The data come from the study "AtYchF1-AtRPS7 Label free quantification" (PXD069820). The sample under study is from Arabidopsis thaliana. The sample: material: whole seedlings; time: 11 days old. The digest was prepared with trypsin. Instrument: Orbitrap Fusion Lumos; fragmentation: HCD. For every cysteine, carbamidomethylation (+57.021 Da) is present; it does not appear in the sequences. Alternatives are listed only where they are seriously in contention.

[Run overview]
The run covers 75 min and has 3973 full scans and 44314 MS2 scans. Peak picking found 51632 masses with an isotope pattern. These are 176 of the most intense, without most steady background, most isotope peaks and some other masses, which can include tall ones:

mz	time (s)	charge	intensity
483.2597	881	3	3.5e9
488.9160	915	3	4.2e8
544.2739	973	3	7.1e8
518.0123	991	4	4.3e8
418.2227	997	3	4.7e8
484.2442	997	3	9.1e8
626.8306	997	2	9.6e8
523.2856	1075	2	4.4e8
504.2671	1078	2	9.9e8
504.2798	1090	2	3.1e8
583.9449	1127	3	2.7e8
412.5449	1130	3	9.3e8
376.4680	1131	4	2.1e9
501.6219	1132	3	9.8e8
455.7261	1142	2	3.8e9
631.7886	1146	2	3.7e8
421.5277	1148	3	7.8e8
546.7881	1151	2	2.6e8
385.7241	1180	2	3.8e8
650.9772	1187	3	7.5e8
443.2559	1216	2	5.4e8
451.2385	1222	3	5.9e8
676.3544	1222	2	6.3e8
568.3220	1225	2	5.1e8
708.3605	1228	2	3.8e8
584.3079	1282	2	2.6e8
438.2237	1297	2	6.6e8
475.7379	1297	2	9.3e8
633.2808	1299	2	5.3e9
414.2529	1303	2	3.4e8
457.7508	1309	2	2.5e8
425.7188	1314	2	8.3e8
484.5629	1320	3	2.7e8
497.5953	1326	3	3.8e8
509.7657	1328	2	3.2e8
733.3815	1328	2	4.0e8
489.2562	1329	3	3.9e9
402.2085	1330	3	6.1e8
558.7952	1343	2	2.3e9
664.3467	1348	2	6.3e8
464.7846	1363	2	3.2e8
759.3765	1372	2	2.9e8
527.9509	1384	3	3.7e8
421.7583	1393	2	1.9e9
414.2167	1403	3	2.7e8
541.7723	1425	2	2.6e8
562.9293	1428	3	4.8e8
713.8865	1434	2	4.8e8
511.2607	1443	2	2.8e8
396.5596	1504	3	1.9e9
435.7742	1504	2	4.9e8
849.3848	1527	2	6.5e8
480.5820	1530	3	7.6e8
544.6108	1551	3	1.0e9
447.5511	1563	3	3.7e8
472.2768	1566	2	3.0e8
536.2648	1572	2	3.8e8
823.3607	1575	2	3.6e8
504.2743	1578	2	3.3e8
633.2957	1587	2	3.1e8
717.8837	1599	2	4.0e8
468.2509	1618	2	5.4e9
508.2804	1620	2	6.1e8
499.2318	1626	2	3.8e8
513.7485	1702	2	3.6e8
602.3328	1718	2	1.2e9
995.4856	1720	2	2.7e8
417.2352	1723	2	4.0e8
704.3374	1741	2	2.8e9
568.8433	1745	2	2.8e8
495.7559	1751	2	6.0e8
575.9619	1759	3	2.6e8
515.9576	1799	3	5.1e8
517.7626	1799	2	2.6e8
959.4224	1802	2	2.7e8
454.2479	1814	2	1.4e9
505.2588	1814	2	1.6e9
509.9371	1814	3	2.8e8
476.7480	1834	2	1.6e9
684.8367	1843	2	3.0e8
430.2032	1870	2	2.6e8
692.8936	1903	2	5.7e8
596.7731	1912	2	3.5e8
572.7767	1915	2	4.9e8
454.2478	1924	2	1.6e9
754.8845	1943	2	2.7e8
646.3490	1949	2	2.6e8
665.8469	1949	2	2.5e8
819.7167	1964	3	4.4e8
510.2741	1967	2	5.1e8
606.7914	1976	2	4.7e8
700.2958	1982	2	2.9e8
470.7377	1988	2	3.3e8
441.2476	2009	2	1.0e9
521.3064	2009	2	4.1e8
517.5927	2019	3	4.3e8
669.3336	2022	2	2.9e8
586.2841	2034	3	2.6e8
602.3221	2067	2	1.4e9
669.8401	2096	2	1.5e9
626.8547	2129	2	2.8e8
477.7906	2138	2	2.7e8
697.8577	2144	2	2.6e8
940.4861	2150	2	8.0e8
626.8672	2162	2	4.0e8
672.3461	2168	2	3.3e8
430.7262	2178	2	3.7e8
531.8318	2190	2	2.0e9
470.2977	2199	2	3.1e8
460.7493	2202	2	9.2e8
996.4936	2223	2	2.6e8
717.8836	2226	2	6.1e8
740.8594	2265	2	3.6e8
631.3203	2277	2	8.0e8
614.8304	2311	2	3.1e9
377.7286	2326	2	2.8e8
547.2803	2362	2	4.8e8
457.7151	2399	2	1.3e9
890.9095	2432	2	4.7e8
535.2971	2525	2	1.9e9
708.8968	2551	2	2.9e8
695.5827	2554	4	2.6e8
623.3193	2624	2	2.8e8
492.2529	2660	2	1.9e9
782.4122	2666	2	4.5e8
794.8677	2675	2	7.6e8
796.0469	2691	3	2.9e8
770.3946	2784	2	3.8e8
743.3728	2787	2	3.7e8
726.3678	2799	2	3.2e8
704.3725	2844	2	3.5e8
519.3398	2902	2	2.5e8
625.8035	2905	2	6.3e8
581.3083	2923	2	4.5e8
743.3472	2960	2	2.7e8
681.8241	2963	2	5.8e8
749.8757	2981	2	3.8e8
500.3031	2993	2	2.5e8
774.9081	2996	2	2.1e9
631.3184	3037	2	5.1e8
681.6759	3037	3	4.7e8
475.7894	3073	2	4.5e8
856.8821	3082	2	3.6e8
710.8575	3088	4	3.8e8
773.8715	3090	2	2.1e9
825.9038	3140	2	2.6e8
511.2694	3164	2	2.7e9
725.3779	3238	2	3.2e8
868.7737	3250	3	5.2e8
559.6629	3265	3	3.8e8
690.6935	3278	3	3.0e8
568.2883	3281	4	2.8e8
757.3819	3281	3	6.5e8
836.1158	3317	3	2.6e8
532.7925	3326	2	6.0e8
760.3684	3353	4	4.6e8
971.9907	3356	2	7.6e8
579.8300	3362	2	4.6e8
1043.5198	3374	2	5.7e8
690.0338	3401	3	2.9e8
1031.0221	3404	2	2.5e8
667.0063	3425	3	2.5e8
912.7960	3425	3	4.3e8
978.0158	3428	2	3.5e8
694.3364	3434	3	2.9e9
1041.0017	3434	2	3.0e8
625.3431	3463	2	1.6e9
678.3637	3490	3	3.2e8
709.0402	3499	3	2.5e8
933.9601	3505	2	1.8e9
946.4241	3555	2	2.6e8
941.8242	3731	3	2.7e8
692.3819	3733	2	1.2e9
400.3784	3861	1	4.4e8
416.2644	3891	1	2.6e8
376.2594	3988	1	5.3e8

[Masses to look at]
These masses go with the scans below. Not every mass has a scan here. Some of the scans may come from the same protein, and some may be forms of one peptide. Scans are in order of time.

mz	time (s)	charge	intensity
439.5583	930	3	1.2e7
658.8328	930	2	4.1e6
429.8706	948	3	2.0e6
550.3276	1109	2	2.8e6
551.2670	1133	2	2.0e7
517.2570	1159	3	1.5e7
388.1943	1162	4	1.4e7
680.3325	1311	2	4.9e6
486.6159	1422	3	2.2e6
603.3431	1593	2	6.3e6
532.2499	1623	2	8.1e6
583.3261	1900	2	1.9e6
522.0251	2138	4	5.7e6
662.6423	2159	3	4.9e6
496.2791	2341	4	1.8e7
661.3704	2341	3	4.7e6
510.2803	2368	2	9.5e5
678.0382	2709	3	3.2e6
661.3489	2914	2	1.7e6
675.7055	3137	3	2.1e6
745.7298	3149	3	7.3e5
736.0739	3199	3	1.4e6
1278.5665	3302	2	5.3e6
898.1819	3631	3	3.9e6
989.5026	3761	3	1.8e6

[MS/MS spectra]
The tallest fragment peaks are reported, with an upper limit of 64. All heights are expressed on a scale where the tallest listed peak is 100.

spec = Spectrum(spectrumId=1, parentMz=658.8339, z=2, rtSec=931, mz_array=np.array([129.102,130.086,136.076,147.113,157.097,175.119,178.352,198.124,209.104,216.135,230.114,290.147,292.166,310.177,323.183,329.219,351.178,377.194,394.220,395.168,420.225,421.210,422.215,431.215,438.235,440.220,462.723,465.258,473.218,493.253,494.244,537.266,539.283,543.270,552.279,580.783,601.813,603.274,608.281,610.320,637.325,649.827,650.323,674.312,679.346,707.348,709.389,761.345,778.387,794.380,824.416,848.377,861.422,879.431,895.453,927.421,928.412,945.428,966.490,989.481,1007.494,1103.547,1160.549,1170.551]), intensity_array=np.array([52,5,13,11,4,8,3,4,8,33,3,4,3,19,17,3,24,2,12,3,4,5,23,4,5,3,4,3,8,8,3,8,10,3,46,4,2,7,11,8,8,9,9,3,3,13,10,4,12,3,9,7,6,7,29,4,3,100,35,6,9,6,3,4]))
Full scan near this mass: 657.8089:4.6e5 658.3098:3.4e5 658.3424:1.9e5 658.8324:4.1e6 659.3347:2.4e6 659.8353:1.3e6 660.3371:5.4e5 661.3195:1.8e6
Match: GGVHAADVATQYK, 0.99
Peak identities: y1-H2O = 129.102, y1-NH3 = 130.086, Imm-Y = 136.076, y1 = 147.113, int. GV = 157.097, int. HA = 209.104, int. TQ = 230.114, y2-H2O = 292.166, y2 = 310.177, a4 = 323.183, b4 = 351.178, a5 = 394.220, int. HAAD = 395.168, y3-H2O = 420.225, y3-NH3 = 421.210, b5 = 422.215, b10-H2O(2+) = 431.215, y3 = 438.235, b10(2+) = 440.220, a6 = 465.258, b6 = 493.253, y4 = 539.283, y10-H2O(2+) = 543.270, y10(2+) = 552.279, y11(2+) = 601.813, b7 = 608.281, y5 = 610.320, precursor-H2O(2+) = 649.827, precursor-NH3(2+) = 650.323, b8 = 707.348, y6 = 709.389, b9 = 778.387, y7 = 824.416, b10-H2O = 861.422, b10 = 879.431, y8 = 895.453, y9 = 966.490, b11-H2O = 989.481, b11 = 1007.494, y10 = 1103.547, b12 = 1170.551

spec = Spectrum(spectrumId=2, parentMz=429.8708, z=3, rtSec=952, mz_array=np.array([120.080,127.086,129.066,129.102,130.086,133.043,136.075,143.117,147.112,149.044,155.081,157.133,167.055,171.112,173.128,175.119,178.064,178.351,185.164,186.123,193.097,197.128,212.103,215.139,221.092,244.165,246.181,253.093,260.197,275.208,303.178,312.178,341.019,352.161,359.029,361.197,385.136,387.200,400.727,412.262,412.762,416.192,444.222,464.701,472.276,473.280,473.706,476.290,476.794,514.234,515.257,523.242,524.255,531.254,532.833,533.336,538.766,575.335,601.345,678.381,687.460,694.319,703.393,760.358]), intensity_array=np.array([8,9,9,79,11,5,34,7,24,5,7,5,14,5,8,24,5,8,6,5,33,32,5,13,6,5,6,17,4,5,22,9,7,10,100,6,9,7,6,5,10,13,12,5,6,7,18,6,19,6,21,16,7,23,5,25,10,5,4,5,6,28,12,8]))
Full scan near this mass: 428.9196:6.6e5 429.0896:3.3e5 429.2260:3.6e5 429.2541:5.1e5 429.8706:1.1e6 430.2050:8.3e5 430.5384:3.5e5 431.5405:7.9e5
Match: EIVDHYSGPDR, 0.99
Peak identities: Imm-Y = 136.075, y1 = 175.119, a2 = 215.139, int. VDH = 352.161, y3 = 387.200, y7(2+) = 416.192, y4 = 444.222, y8-H2O(2+) = 464.701, y8(2+) = 473.706, y9(2+) = 523.242, y5 = 531.254, y6 = 694.319

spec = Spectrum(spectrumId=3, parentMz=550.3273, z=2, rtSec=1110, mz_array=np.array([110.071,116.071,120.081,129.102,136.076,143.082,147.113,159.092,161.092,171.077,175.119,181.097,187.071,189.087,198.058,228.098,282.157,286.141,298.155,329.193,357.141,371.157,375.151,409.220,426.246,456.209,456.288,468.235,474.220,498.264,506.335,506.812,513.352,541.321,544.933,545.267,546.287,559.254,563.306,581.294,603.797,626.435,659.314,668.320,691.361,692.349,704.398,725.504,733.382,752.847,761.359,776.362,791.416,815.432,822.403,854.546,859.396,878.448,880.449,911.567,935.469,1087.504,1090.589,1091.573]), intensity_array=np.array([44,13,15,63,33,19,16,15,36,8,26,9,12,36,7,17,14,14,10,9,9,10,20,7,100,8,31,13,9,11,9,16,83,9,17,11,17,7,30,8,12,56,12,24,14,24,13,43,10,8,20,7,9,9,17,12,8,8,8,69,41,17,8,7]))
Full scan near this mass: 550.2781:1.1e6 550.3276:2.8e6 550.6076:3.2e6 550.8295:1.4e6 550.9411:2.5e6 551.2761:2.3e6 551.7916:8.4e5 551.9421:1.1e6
Match: STGEVLPIKR, 0.99
Peak identities: a2 = 161.092, b2-H2O = 171.077, y1 = 175.119, b2 = 189.087, b3-H2O = 228.098, int. GEV = 286.141, b4-H2O = 357.141, b4 = 375.151, b5-H2O = 456.209, y8(2+) = 456.288, b5 = 474.220, y9(2+) = 506.812, y4 = 513.352, precursor-H2O(2+) = 541.321, y5 = 626.435, y6 = 725.504, y7 = 854.546, y8 = 911.567

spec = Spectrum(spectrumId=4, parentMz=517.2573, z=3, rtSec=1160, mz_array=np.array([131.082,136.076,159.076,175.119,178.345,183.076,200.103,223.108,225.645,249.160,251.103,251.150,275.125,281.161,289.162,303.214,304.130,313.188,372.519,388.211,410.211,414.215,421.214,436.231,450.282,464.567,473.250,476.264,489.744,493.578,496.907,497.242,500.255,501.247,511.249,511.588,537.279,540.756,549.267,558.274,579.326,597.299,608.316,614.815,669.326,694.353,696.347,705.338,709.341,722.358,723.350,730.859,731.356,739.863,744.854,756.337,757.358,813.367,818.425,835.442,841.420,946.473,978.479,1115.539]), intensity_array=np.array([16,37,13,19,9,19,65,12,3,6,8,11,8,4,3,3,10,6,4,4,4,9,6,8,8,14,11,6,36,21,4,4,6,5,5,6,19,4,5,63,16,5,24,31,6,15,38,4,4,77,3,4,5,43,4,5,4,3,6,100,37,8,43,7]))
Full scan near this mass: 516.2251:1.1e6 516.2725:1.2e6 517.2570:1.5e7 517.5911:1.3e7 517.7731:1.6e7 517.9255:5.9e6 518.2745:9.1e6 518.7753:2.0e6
Match: ASYLHHFDEFKR, 0.99
Peak identities: a2 = 131.082, Imm-Y = 136.076, b2 = 159.076, y1 = 175.119, int. SY-CO = 223.108, y3(2+) = 225.645, int. SY = 251.103, int. LH = 251.150, int. HH = 275.125, y4-H2O(2+) = 281.161, y2 = 303.214, b3-H2O = 304.130, int. LHH = 388.211, y9(3+) = 410.211, int. YLH = 414.215, y6(2+) = 421.214, y3 = 450.282, y10(3+) = 464.567, y7(2+) = 489.744, y11(3+) = 493.578, int. SYLH = 501.247, precursor-H2O(3+) = 511.249, precursor-H2O(3+) iso1 = 511.588, y8-H2O(2+) = 549.267, y8(2+) = 558.274, y4 = 579.326, y9(2+) = 614.815, y5 = 694.353, y10(2+) = 696.347, b6 = 709.341, y11-H2O(2+) = 730.859, y11-NH3(2+) = 731.356, y11(2+) = 739.863, y6 = 841.420, y7 = 978.479, y8 = 1115.539
Likely co-fragmented peptide: AQINATFNR (2+, m/z 517.77): b2 = 200.103, y2 = 289.162, b3 = 313.188, y3 = 436.231, y4 = 537.279, y5 = 608.316, y6 = 722.358, y7 = 835.442

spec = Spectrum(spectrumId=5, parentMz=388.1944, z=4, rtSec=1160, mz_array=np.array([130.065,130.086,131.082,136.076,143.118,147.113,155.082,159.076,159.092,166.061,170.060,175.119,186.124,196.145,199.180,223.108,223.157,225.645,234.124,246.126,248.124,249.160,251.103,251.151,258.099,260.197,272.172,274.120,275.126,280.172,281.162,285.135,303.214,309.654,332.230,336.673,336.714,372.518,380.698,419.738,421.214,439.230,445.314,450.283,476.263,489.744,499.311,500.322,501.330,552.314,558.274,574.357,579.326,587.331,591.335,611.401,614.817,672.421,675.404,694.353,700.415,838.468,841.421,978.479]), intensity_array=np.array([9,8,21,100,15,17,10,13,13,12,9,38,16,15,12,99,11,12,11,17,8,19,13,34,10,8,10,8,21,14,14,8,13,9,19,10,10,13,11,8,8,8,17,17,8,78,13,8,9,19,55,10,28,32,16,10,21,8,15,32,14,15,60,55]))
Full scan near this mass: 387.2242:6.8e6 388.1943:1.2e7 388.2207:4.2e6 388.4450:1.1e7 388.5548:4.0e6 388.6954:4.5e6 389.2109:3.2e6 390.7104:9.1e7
Same neutral mass as scan 4, at another charge and at about the same time. Shared peaks include scan 4's y4, y5, y6, y6(2+), y7, y7(2+), y8(2+) and y9(2+).
Match: ASYLHHFDEFKR, 0.99
Peak identities: a2 = 131.082, Imm-Y = 136.076, b2 = 159.076, y1 = 175.119, int. SY-CO = 223.108, int. LH-CO = 223.157, y3(2+) = 225.645, int. SY = 251.103, int. LH = 251.151, int. HH = 275.126, y4-H2O(2+) = 281.162, int. HF = 285.135, y2 = 303.214, y8(3+) = 372.518, y6(2+) = 421.214, y3 = 450.283, y7(2+) = 489.744, y8(2+) = 558.274, y4 = 579.326, y9(2+) = 614.817, y5 = 694.353, y6 = 841.421, y7 = 978.479

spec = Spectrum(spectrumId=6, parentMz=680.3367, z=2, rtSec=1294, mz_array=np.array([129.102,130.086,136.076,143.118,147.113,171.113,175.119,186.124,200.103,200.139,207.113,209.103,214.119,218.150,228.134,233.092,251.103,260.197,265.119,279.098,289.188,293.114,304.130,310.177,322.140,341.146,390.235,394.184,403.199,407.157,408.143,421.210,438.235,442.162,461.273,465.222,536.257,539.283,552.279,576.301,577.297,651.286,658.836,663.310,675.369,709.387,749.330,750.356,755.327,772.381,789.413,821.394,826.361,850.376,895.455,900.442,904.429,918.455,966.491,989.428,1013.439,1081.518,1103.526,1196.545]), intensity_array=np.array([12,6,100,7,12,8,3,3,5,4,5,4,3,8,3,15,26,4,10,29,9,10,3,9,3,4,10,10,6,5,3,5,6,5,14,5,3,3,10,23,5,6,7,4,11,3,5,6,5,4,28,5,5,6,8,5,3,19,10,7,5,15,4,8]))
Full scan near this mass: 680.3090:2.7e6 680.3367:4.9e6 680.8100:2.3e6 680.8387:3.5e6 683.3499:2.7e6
Against scan 1, this peptide measures about 43.01 Da heavier. Recurring here: scan 1's y1, y2, y3, y4, y6, y8, y9 and y10(2+). Moved by the same mass: that scan's b4 to 394.184, b5 to 465.222, b6 to 536.257, b7 to 651.286, b8 to 750.356.
Match: (carb)-GGVHAADVATQYK, 0.80
Peak identities: y1-H2O = 129.102, y1-NH3 = 130.086, Imm-Y = 136.076, y1 = 147.113, y2 = 310.177, b4 = 394.184, y3-NH3 = 421.210, y3 = 438.235, b5 = 465.222, b6 = 536.257, y4 = 539.283, y10(2+) = 552.279, b7 = 651.286, y6 = 709.387, b8 = 750.356, b9 = 821.394, y8 = 895.455, b10-H2O = 904.429, y9 = 966.491, b12-NH3 = 1196.545

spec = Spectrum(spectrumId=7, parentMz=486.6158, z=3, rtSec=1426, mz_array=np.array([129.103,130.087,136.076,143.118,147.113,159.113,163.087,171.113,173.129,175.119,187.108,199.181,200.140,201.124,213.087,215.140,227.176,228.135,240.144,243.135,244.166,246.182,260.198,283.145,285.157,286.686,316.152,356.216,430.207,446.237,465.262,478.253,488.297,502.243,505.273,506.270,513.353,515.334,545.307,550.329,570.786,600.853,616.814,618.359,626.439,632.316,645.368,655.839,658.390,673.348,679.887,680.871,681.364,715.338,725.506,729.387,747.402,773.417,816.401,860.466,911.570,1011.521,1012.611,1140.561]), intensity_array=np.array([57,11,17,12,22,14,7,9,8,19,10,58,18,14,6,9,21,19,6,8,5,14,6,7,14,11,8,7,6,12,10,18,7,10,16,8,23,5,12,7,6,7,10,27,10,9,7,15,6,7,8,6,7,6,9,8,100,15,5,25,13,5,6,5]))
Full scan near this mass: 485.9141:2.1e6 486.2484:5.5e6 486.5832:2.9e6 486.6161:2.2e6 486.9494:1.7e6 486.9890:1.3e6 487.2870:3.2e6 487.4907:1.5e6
Compared with scan 3, the neutral mass is about 358.19 Da heavier. Shared peaks include scan 3's y1, y4, y5, y6 and y8.
Match: VSATSTGEVLPIKR, 0.99
Peak identities: a2 = 159.113, y1 = 175.119, b2 = 187.108, y3-NH3(2+) = 200.140, y4 = 513.353, y10(2+) = 550.329, y11(2+) = 600.853, y5 = 626.439, y13(2+) = 679.887, y6 = 725.506, y8 = 911.570, y9 = 1012.611

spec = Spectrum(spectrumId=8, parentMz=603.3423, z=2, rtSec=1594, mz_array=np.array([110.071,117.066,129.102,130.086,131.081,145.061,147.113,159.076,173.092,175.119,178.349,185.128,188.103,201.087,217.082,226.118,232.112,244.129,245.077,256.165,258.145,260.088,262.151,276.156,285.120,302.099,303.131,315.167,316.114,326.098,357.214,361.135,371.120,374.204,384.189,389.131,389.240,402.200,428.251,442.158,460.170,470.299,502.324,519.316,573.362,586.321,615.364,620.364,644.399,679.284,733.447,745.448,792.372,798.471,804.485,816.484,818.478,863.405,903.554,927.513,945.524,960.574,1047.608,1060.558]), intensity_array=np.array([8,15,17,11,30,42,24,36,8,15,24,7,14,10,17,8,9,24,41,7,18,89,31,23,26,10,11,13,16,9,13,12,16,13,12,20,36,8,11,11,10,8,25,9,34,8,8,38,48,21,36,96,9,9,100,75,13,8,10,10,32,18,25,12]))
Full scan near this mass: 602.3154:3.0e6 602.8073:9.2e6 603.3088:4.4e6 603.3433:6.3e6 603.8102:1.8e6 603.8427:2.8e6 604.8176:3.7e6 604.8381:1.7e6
Match: SASGVALTSTALK, 0.99
Peak identities: y1-H2O = 129.102, y1-NH3 = 130.086, a2 = 131.081, y1 = 147.113, b2 = 159.076, int. SGV-H2O = 226.118, int. SGV = 244.129, b4-H2O = 285.120, b4 = 303.131, int. ASGV = 315.167, a5 = 374.204, b5-H2O = 384.189, b5 = 402.200, y5 = 519.316, b7 = 586.321, y6 = 620.364, y7 = 733.447, y8 = 804.485, y9 = 903.554, y10 = 960.574, y11 = 1047.608

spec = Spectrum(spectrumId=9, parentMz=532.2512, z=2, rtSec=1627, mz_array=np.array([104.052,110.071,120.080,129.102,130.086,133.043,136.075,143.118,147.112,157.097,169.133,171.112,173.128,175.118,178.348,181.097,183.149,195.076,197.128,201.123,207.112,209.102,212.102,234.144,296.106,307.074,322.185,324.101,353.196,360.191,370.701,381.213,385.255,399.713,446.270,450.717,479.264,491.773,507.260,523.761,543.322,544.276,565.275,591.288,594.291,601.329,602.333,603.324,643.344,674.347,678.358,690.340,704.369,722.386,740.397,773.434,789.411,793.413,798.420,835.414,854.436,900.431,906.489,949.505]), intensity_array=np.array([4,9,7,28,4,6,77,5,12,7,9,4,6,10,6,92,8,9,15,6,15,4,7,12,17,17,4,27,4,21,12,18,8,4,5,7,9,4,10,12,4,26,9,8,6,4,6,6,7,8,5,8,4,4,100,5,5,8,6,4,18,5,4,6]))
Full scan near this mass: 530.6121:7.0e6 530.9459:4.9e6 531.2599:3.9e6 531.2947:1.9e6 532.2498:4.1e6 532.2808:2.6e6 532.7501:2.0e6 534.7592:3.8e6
Match: YCPVYFSK, 0.99
Peak identities: Imm-F = 120.080, y1-H2O = 129.102, y1-NH3 = 130.086, Imm-C(cam) = 133.043, Imm-Y = 136.075, y1 = 147.112, int. PV-CO = 169.133, int. PV = 197.128, y2 = 234.144, a2 = 296.106, b2 = 324.101, int. PVY = 360.191, y6(2+) = 370.701, y3 = 381.213, y7(2+) = 450.717, int. PVYF = 507.260, y4 = 544.276, int. PVYFS = 594.291, y5 = 643.344, y6-H2O = 722.386, y6 = 740.397, y7 = 900.431

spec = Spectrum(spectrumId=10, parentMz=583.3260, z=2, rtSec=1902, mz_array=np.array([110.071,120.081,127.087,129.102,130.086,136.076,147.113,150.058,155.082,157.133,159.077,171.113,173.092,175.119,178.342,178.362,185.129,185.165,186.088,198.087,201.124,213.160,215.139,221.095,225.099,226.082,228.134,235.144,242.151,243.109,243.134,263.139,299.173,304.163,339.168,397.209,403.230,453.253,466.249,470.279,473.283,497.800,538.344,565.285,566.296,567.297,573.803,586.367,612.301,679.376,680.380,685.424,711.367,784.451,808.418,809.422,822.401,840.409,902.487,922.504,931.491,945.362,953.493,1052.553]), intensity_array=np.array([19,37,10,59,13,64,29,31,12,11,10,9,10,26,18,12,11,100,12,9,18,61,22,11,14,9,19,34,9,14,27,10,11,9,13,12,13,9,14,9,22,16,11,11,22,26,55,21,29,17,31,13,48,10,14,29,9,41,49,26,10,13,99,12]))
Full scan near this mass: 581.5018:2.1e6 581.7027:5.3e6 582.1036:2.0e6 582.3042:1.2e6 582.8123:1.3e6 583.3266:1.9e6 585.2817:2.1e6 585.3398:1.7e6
Match: LVLEVSQSYK, 0.99
Peak identities: y1-H2O = 129.102, y1-NH3 = 130.086, Imm-Y = 136.076, y1 = 147.113, a2 = 185.165, b2 = 213.160, y3 = 397.209, y5 = 612.301, y6 = 711.367, y7-H2O = 822.401, y7 = 840.409, y8 = 953.493, y9 = 1052.553
Likely co-fragmented peptide: QNLELYVER (2+, m/z 582.31): y1 = 175.119, b2 = 243.109, y2 = 304.163, y3 = 403.230, y4 = 566.296, y5 = 679.376, y6 = 808.418

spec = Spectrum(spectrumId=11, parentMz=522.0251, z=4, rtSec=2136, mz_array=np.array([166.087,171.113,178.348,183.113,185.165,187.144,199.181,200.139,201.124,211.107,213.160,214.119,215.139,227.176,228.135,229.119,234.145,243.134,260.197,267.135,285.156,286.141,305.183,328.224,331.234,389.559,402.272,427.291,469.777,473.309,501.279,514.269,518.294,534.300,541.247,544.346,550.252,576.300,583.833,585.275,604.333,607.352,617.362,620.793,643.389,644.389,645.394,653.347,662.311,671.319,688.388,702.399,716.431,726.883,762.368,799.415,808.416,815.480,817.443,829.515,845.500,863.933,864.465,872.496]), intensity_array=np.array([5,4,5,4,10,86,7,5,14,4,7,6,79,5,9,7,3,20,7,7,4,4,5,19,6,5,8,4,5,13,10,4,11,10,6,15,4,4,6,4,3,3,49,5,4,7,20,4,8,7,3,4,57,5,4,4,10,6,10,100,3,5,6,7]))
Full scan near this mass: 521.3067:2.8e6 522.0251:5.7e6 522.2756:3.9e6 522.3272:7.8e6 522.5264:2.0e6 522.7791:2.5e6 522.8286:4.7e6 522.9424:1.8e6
Match: LEVQYFHDHATVTAAAALK, 0.99
Peak identities: int. AAA = 214.119, a2 = 215.139, b2 = 243.134, y2 = 260.197, int. AAAA = 285.156, y3 = 331.234, y4 = 402.272, y5 = 473.309, y6 = 544.346, b9(2+) = 585.275, b10(2+) = 620.793, y7 = 645.394, y13(2+) = 653.347, b11-H2O(2+) = 662.311, b11(2+) = 671.319, y14(2+) = 726.883, y15-H2O(2+) = 799.415, y15(2+) = 808.416, y16-NH3(2+) = 863.933
Likely co-fragmented peptide: TLLVVNVASK (2+, m/z 522.33): y2 = 234.145, y3 = 305.183, b3 = 328.224, b4 = 427.291, y5 = 518.294, y6 = 617.362, y7 = 716.431, y8 = 829.515

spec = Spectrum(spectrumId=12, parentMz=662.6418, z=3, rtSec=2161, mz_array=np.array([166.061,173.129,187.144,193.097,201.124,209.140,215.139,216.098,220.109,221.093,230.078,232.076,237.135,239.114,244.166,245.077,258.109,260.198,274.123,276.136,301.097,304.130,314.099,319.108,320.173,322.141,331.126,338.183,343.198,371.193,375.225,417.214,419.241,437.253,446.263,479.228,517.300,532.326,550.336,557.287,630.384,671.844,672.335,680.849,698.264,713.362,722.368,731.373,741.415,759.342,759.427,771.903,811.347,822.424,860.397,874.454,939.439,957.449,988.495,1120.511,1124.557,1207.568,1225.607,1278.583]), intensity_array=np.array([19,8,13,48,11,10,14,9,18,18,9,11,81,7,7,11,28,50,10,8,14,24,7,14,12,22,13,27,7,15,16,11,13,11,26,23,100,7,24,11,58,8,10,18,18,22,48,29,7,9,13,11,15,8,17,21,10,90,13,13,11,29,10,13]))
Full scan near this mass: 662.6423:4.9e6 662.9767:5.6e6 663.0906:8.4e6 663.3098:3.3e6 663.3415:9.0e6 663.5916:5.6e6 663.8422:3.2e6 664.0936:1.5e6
Match: GYTLLCASYPTSDCHIK, 0.99
Peak identities: a2 = 193.097, b2 = 221.093, y2 = 260.198, int. CAS-H2O = 301.097, b3-H2O = 304.130, int. CAS = 319.108, b3 = 322.141, b4-H2O = 417.214, y8(2+) = 479.228, y4 = 557.287, y6 = 759.342, y7 = 860.397, y8-H2O = 939.439, y8 = 957.449, y9 = 1120.511, y11 = 1278.583
Likely co-fragmented peptide: VHTVLISTQHDETVTNDEIAADLK (4+, m/z 663.09): b2 = 237.135, b3 = 338.183, y3 = 375.225, b4 = 437.253, y4 = 446.263, y5 = 517.300, b5 = 550.336, y6 = 630.384, y7 = 759.427, y8 = 874.454, y9 = 988.495

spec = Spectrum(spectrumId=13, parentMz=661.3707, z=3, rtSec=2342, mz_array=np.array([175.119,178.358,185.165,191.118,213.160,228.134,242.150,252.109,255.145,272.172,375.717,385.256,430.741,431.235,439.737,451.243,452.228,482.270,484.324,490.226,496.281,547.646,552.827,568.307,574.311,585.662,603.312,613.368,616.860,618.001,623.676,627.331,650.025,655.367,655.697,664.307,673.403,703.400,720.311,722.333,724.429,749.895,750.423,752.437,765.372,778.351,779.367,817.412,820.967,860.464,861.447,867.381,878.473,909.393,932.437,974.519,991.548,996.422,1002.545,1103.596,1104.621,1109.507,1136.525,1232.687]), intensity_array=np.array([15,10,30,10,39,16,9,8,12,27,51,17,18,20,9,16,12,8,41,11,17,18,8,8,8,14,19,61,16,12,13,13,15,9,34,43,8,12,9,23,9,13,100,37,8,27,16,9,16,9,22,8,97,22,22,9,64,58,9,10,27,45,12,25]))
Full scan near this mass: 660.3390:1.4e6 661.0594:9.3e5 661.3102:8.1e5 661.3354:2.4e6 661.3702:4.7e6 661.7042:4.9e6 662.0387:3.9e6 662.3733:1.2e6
Match: LNNHGTLGALLQHEVLPR, 0.99
Peak identities: y1 = 175.119, int. VL-CO = 185.165, int. VL = 213.160, b2 = 228.134, int. LQ = 242.150, int. NH = 252.109, y2-NH3 = 255.145, y2 = 272.172, y6(2+) = 375.717, y3 = 385.256, y7-H2O(2+) = 430.741, y7-NH3(2+) = 431.235, y4 = 484.324, y15(3+) = 547.646, y9(2+) = 552.827, y16(3+) = 585.662, y5 = 613.368, y11(2+) = 616.860, y17(3+) = 623.676, precursor-H2O(3+) = 655.367, precursor-NH3(3+) = 655.697, y12(2+) = 673.403, b14(2+) = 749.895, y6 = 750.423, y14(2+) = 752.437, y15(2+) = 820.967, precursor(2+) = 991.548, b11 = 1104.621, b12 = 1232.687

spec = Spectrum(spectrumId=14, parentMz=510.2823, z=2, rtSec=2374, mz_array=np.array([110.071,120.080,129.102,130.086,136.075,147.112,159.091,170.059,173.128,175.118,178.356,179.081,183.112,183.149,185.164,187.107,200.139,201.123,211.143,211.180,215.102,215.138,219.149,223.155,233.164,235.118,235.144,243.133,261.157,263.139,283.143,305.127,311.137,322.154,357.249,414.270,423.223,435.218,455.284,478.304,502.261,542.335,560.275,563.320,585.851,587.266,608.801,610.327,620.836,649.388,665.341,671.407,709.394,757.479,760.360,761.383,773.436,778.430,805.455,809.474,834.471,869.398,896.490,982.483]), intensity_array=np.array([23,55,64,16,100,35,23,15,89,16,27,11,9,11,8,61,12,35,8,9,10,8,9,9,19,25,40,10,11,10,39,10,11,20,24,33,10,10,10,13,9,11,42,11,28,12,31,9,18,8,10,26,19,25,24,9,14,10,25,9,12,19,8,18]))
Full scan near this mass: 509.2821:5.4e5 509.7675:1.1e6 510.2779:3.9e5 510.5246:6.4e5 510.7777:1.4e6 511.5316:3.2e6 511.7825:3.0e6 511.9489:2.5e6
Match: KATLAGAMEK, 0.55
Peak identities: y1-H2O = 129.102, y1-NH3 = 130.086, y1 = 147.112, b2-NH3 = 183.112, b2 = 200.139, b4 = 414.270, b6 = 542.335

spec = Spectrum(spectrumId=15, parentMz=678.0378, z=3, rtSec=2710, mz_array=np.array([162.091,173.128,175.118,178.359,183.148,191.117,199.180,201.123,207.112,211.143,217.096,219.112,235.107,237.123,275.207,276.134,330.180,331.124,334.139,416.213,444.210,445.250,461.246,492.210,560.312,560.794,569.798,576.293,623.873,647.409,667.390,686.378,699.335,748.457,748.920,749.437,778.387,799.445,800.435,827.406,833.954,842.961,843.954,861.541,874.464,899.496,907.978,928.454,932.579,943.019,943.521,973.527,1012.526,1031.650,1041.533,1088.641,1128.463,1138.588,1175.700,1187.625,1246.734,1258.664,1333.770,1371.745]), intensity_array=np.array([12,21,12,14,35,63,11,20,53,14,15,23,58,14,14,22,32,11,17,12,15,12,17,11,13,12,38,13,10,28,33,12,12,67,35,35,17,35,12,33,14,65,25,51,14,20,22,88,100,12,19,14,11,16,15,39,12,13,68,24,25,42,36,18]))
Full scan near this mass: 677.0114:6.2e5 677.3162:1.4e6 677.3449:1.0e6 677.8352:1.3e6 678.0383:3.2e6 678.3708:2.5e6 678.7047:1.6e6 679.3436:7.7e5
Match: FSISTYSASGVALTSTALKK, 0.99
Peak identities: int. SI-CO = 173.128, int. SI = 201.123, a2 = 207.112, b2-H2O = 217.096, b2 = 235.107, y2 = 275.207, b3-H2O = 330.180, y13(2+) = 623.873, y6 = 647.409, y14(2+) = 667.390, b6 = 699.335, y7 = 748.457, y15(2+) = 748.920, y16(2+) = 799.445, y17-H2O(2+) = 833.954, y17(2+) = 842.961, y8 = 861.541, y18(2+) = 899.496, y9 = 932.579, y19(2+) = 943.019, y19(2+) iso1 = 943.521, y10 = 1031.650, y12 = 1175.700, y13 = 1246.734, y14 = 1333.770
Likely co-fragmented peptide: TDPITGETFAFR (2+, m/z 677.84): y1 = 175.118, y7 = 827.406, y8 = 928.454, y9 = 1041.533, y10 = 1138.588

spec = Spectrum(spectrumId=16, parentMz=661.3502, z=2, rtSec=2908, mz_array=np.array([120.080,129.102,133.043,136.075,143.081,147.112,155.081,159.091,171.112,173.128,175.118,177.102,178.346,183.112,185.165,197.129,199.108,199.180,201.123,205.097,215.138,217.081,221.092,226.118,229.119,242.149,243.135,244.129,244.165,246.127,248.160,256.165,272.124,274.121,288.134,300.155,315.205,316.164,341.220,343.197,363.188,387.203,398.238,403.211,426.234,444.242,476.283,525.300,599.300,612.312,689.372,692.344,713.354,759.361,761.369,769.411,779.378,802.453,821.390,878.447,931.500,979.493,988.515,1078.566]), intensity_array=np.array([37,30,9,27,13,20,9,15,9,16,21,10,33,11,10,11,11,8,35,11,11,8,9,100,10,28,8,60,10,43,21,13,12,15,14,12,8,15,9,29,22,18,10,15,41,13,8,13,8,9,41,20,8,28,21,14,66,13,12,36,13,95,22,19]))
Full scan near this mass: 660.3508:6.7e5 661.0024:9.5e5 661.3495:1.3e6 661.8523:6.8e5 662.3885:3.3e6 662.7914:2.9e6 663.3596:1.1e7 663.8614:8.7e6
Match: (carb)-SLVTVSSEIDTK, 0.85
Peak identities: y1-H2O = 129.102, y1 = 147.112, int. VT-CO = 173.128, int. VT-H2O = 183.112, int. VT = 201.123, int. EI-CO = 215.138, int. SE = 217.081, b2-H2O = 226.118, int. ID = 229.119, int. EI = 243.135, b2 = 244.129, y2 = 248.160, a3 = 315.205, b3 = 343.197, y3 = 363.188, b4-H2O = 426.234, b4 = 444.242, b5-H2O = 525.300, y6 = 692.344, y7-H2O = 761.369, y7 = 779.378, y8 = 878.447, y9 = 979.493, y10 = 1078.566

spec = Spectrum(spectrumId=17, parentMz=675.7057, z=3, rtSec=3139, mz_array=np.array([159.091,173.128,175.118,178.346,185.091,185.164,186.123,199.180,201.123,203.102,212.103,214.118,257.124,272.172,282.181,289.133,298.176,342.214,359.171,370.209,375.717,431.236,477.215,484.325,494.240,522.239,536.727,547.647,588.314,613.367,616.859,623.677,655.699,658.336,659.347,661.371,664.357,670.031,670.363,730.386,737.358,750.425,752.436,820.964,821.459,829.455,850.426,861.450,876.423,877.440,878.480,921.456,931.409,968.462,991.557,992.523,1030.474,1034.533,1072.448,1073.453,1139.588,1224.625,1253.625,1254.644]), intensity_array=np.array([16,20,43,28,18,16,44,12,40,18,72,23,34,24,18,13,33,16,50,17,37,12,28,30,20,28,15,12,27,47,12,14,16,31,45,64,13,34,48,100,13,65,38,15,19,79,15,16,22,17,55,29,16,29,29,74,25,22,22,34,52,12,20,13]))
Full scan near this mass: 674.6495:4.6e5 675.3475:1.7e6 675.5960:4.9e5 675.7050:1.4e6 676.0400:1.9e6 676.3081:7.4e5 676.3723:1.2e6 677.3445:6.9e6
Relative to scan 13, the neutral mass is about 43.00 Da heavier. Shared peaks include that scan's y5, y6, y6(2+), y11(2+), y14(2+), y15(2+), y15(3+) and y17(3+).
Match: (carb)-LNNHGTLGALLQHEVLPR, 0.75
Peak identities: y1 = 175.118, y2 = 272.172, y6(2+) = 375.717, y7-NH3(2+) = 431.236, y4 = 484.325, b4 = 522.239, y15(3+) = 547.647, y5 = 613.367, y11(2+) = 616.859, y17(3+) = 623.677, precursor-NH3(3+) = 670.031, precursor-NH3(3+) iso1 = 670.363, y6 = 750.425, y14(2+) = 752.436, y15(2+) = 820.964, y15(2+) iso1 = 821.459, y7-NH3 = 861.450, y7 = 878.480, b9 = 921.456, b10 = 1034.533

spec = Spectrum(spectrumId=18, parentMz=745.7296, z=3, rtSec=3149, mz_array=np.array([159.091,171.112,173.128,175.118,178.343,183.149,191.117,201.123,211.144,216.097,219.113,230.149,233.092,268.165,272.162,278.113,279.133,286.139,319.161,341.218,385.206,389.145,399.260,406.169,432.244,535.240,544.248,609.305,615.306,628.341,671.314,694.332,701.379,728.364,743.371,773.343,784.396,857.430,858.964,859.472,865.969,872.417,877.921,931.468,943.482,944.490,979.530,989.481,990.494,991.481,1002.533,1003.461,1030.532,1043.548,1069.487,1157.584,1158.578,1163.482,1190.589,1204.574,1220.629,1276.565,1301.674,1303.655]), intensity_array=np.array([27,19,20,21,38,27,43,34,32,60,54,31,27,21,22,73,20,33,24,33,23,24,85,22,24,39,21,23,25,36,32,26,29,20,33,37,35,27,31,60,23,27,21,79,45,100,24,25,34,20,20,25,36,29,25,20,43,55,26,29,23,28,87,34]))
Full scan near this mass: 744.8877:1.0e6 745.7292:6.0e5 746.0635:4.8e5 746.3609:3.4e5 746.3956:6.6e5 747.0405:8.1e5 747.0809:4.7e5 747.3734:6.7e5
Match: YNAGISVTKPDACLSIILGDK, 0.90
Peak identities: b2 = 278.113, y3 = 319.161, b4-NH3 = 389.145, b4 = 406.169, y4 = 432.244, b12(2+) = 609.305, y16(2+) = 858.964, y16(2+) iso1 = 859.472, y19(2+) = 979.530, y12 = 1301.674

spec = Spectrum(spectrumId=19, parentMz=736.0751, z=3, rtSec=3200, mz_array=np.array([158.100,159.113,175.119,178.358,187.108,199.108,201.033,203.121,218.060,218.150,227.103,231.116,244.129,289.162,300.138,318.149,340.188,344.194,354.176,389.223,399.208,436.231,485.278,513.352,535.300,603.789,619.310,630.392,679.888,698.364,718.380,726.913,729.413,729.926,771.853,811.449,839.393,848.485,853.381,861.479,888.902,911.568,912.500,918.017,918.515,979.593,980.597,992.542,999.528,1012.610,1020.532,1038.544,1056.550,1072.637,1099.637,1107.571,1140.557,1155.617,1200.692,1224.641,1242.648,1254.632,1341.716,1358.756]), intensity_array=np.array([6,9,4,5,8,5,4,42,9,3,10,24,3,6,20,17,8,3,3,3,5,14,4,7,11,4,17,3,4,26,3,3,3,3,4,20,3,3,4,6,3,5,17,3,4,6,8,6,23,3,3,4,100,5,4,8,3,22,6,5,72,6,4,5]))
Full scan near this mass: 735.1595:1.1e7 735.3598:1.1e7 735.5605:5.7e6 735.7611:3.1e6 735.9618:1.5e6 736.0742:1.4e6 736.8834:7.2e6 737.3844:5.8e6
Relative to scan 7, this peptide measures about 748.38 Da heavier. Shared peaks include that scan's y1, y4, y8, y9 and y13(2+).
Match: GGGSLLTYVSATSTGEVLPIKR, 0.90
Peak identities: y1 = 175.119, b5-H2O = 354.176, b6 = 485.278, y4 = 513.352, y13(2+) = 679.888, y14(2+) = 729.413, y16(2+) = 861.479, y8 = 911.568, y17(2+) = 918.017, y17(2+) iso1 = 918.515, y9 = 1012.610, y10 = 1099.637, b12 = 1107.571, y11 = 1200.692, y13-NH3 = 1341.716, y13 = 1358.756

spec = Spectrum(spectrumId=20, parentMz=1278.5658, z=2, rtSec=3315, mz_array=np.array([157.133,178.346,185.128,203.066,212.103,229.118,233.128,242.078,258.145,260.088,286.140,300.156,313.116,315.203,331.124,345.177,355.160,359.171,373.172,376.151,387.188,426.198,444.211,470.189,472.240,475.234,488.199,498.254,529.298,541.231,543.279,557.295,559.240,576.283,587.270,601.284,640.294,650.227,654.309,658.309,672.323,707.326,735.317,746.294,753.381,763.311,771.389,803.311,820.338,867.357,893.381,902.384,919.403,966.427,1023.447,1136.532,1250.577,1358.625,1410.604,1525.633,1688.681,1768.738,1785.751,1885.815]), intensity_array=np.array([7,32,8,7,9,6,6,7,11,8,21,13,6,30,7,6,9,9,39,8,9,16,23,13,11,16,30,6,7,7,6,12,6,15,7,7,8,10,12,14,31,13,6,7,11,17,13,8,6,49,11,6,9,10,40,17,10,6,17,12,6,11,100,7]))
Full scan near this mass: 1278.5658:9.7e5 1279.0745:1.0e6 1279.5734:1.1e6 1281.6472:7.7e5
Match: ALDSGLDVPYDCNLGVCMTCPAK, 0.99
Peak identities: a2 = 157.133, b2 = 185.128, int. DS = 203.066, int. LD = 229.118, int. DSG-H2O = 242.078, int. SGL = 258.145, int. DSG = 260.088, int. GLD = 286.140, b3 = 300.156, y3 = 315.203, int. LDSG = 373.172, int. PYD = 376.151, b4 = 387.188, b5-H2O = 426.198, b5 = 444.211, y4 = 475.234, a6 = 529.298, b6 = 557.295, y5 = 576.283, int. PYDCN = 650.227, b7-H2O = 654.309, b7 = 672.323, y6 = 707.326, b8-H2O = 753.381, y13(2+) = 763.311, b8 = 771.389, y7 = 867.357, y15(2+) = 893.381, y8 = 966.427, y9 = 1023.447, y10 = 1136.532, y11 = 1250.577, y12 = 1410.604, y13 = 1525.633, y14 = 1688.681, y15-NH3 = 1768.738, y15 = 1785.751

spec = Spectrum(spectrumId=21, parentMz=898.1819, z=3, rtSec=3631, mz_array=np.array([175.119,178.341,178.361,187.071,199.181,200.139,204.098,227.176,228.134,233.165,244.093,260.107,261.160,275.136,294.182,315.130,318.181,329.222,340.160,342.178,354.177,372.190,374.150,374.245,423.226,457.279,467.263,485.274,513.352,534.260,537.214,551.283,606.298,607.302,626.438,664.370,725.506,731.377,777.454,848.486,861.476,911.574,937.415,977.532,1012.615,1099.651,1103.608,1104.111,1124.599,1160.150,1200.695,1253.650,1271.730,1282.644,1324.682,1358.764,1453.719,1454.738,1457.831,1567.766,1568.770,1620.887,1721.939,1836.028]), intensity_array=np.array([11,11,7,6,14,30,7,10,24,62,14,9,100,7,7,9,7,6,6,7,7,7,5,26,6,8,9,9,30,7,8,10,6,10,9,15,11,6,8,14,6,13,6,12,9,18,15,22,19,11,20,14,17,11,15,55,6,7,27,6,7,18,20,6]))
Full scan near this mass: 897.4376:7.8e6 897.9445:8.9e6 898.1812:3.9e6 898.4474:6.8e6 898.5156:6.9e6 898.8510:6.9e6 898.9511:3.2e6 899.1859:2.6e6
Against scan 19, this peptide measures about 486.32 Da heavier. Shared peaks include that scan's y1, y4, y8, y9, y10, y11, y13 and y16(2+).
Match: FLILGGGSLLTYVSATSTGEVLPIKR, 0.99
Peak identities: y1 = 175.119, int. GE = 187.071, int. LI-CO = 199.181, y3-NH3(2+) = 200.139, int. LI = 227.176, int. LGG = 228.134, a2 = 233.165, b2 = 261.160, b3 = 374.245, y4 = 513.352, y5 = 626.438, y6 = 725.506, y16(2+) = 861.476, y8 = 911.574, y9 = 1012.615, y10 = 1099.651, y22(2+) = 1103.608, y22(2+) iso1 = 1104.111, y23(2+) = 1160.150, y11 = 1200.695, y12 = 1271.730, y13 = 1358.764, y14 = 1457.831, y15 = 1620.887, y16 = 1721.939

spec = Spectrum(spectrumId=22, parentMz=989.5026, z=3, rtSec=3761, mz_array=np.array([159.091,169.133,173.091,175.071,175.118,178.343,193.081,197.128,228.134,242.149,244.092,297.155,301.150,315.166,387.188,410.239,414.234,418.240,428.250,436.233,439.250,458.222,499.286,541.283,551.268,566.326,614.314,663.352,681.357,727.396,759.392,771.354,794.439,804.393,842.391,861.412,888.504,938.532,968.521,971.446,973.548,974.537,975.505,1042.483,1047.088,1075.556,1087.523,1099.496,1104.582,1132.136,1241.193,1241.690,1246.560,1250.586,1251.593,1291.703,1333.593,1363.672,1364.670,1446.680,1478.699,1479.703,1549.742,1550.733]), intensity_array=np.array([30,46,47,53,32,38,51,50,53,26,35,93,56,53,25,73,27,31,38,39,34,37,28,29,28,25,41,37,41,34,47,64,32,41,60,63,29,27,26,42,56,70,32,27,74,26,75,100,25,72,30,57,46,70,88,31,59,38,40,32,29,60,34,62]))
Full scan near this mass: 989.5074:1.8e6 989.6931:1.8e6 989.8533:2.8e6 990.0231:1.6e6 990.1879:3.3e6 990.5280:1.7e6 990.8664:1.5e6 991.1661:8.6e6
Match: QNPLIDITATLGSPVISFGAEAGYDTTSK, 0.90
Peak identities: y5 = 551.268, b5 = 566.326, b6-H2O = 663.352, b6 = 681.357, y7 = 771.354, b7 = 794.439, y8 = 842.391, y9 = 971.446, y10 = 1042.483, y11 = 1099.496, y12 = 1246.560, y13 = 1333.593, y14 = 1446.680

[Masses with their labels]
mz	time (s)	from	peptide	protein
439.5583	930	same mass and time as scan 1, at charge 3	GGVHAADVATQYK	VDAC2
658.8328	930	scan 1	GGVHAADVATQYK	VDAC2
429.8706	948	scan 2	EIVDHYSGPDR	T3F20.1
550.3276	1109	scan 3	STGEVLPIKR	PSAH1
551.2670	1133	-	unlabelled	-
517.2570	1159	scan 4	ASYLHHFDEFKR	VDAC2
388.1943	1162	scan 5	ASYLHHFDEFKR	VDAC2
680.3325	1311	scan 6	(carb)-GGVHAADVATQYK (uncertain)	VDAC2, if the peptide is right
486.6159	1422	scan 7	VSATSTGEVLPIKR	PSAH1
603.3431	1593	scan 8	SASGVALTSTALK	VDAC2
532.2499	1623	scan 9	YCPVYFSK	TIC22
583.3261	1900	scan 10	LVLEVSQSYK	T3F20.1
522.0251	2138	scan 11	LEVQYFHDHATVTAAAALK	VDAC2
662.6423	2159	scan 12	GYTLLCASYPTSDCHIK	FDC1
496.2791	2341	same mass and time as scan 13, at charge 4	LNNHGTLGALLQHEVLPR	VDAC2
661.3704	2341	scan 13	LNNHGTLGALLQHEVLPR	VDAC2
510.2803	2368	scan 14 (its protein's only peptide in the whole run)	KATLAGAMEK (uncertain)	WEL1, if the peptide is right (rests on one peptide)
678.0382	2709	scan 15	FSISTYSASGVALTSTALKK	VDAC2
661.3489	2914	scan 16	(carb)-SLVTVSSEIDTK	VDAC2
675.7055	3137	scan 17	(carb)-LNNHGTLGALLQHEVLPR (uncertain)	VDAC2, if the peptide is right
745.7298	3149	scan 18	YNAGISVTKPDACLSIILGDK	VDAC2
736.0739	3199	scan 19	GGGSLLTYVSATSTGEVLPIKR	PSAH1
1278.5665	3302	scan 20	ALDSGLDVPYDCNLGVCMTCPAK	FDC1
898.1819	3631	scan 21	FLILGGGSLLTYVSATSTGEVLPIKR	PSAH1
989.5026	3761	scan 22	QNPLIDITATLGSPVISFGAEAGYDTTSK	VDAC2

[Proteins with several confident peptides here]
- Scans 1, 4, 5, 8, 11, 13, 15, 16, 18 and 22: 9 peptides of Mitochondrial outer membrane protein porin 2 (VDAC2, Q9FJX3). These scans cover residues 29-61, 106-153, 158-178, 184-195 and 231-260 of its 276 residues. Scans 6 and 17 may belong here too.
- Scans 2 and 10: 2 peptides of T3F20.1 protein (T3F20.1, Q9LPI3). These scans cover residues 756-766 and 820-829 of its 829 residues.
- Scans 3, 7, 19 and 21: 4 peptides of Photosystem I reaction center subunit VI-1, chloroplastic (PSAH1, Q9SUI7). These scans cover residues 106-131 of its 145 residues.
- Scans 12 and 20: 2 peptides of Ferredoxin C 1, chloroplastic (FDC1, O23344). These scans cover residues 78-100 and 121-137 of its 154 residues.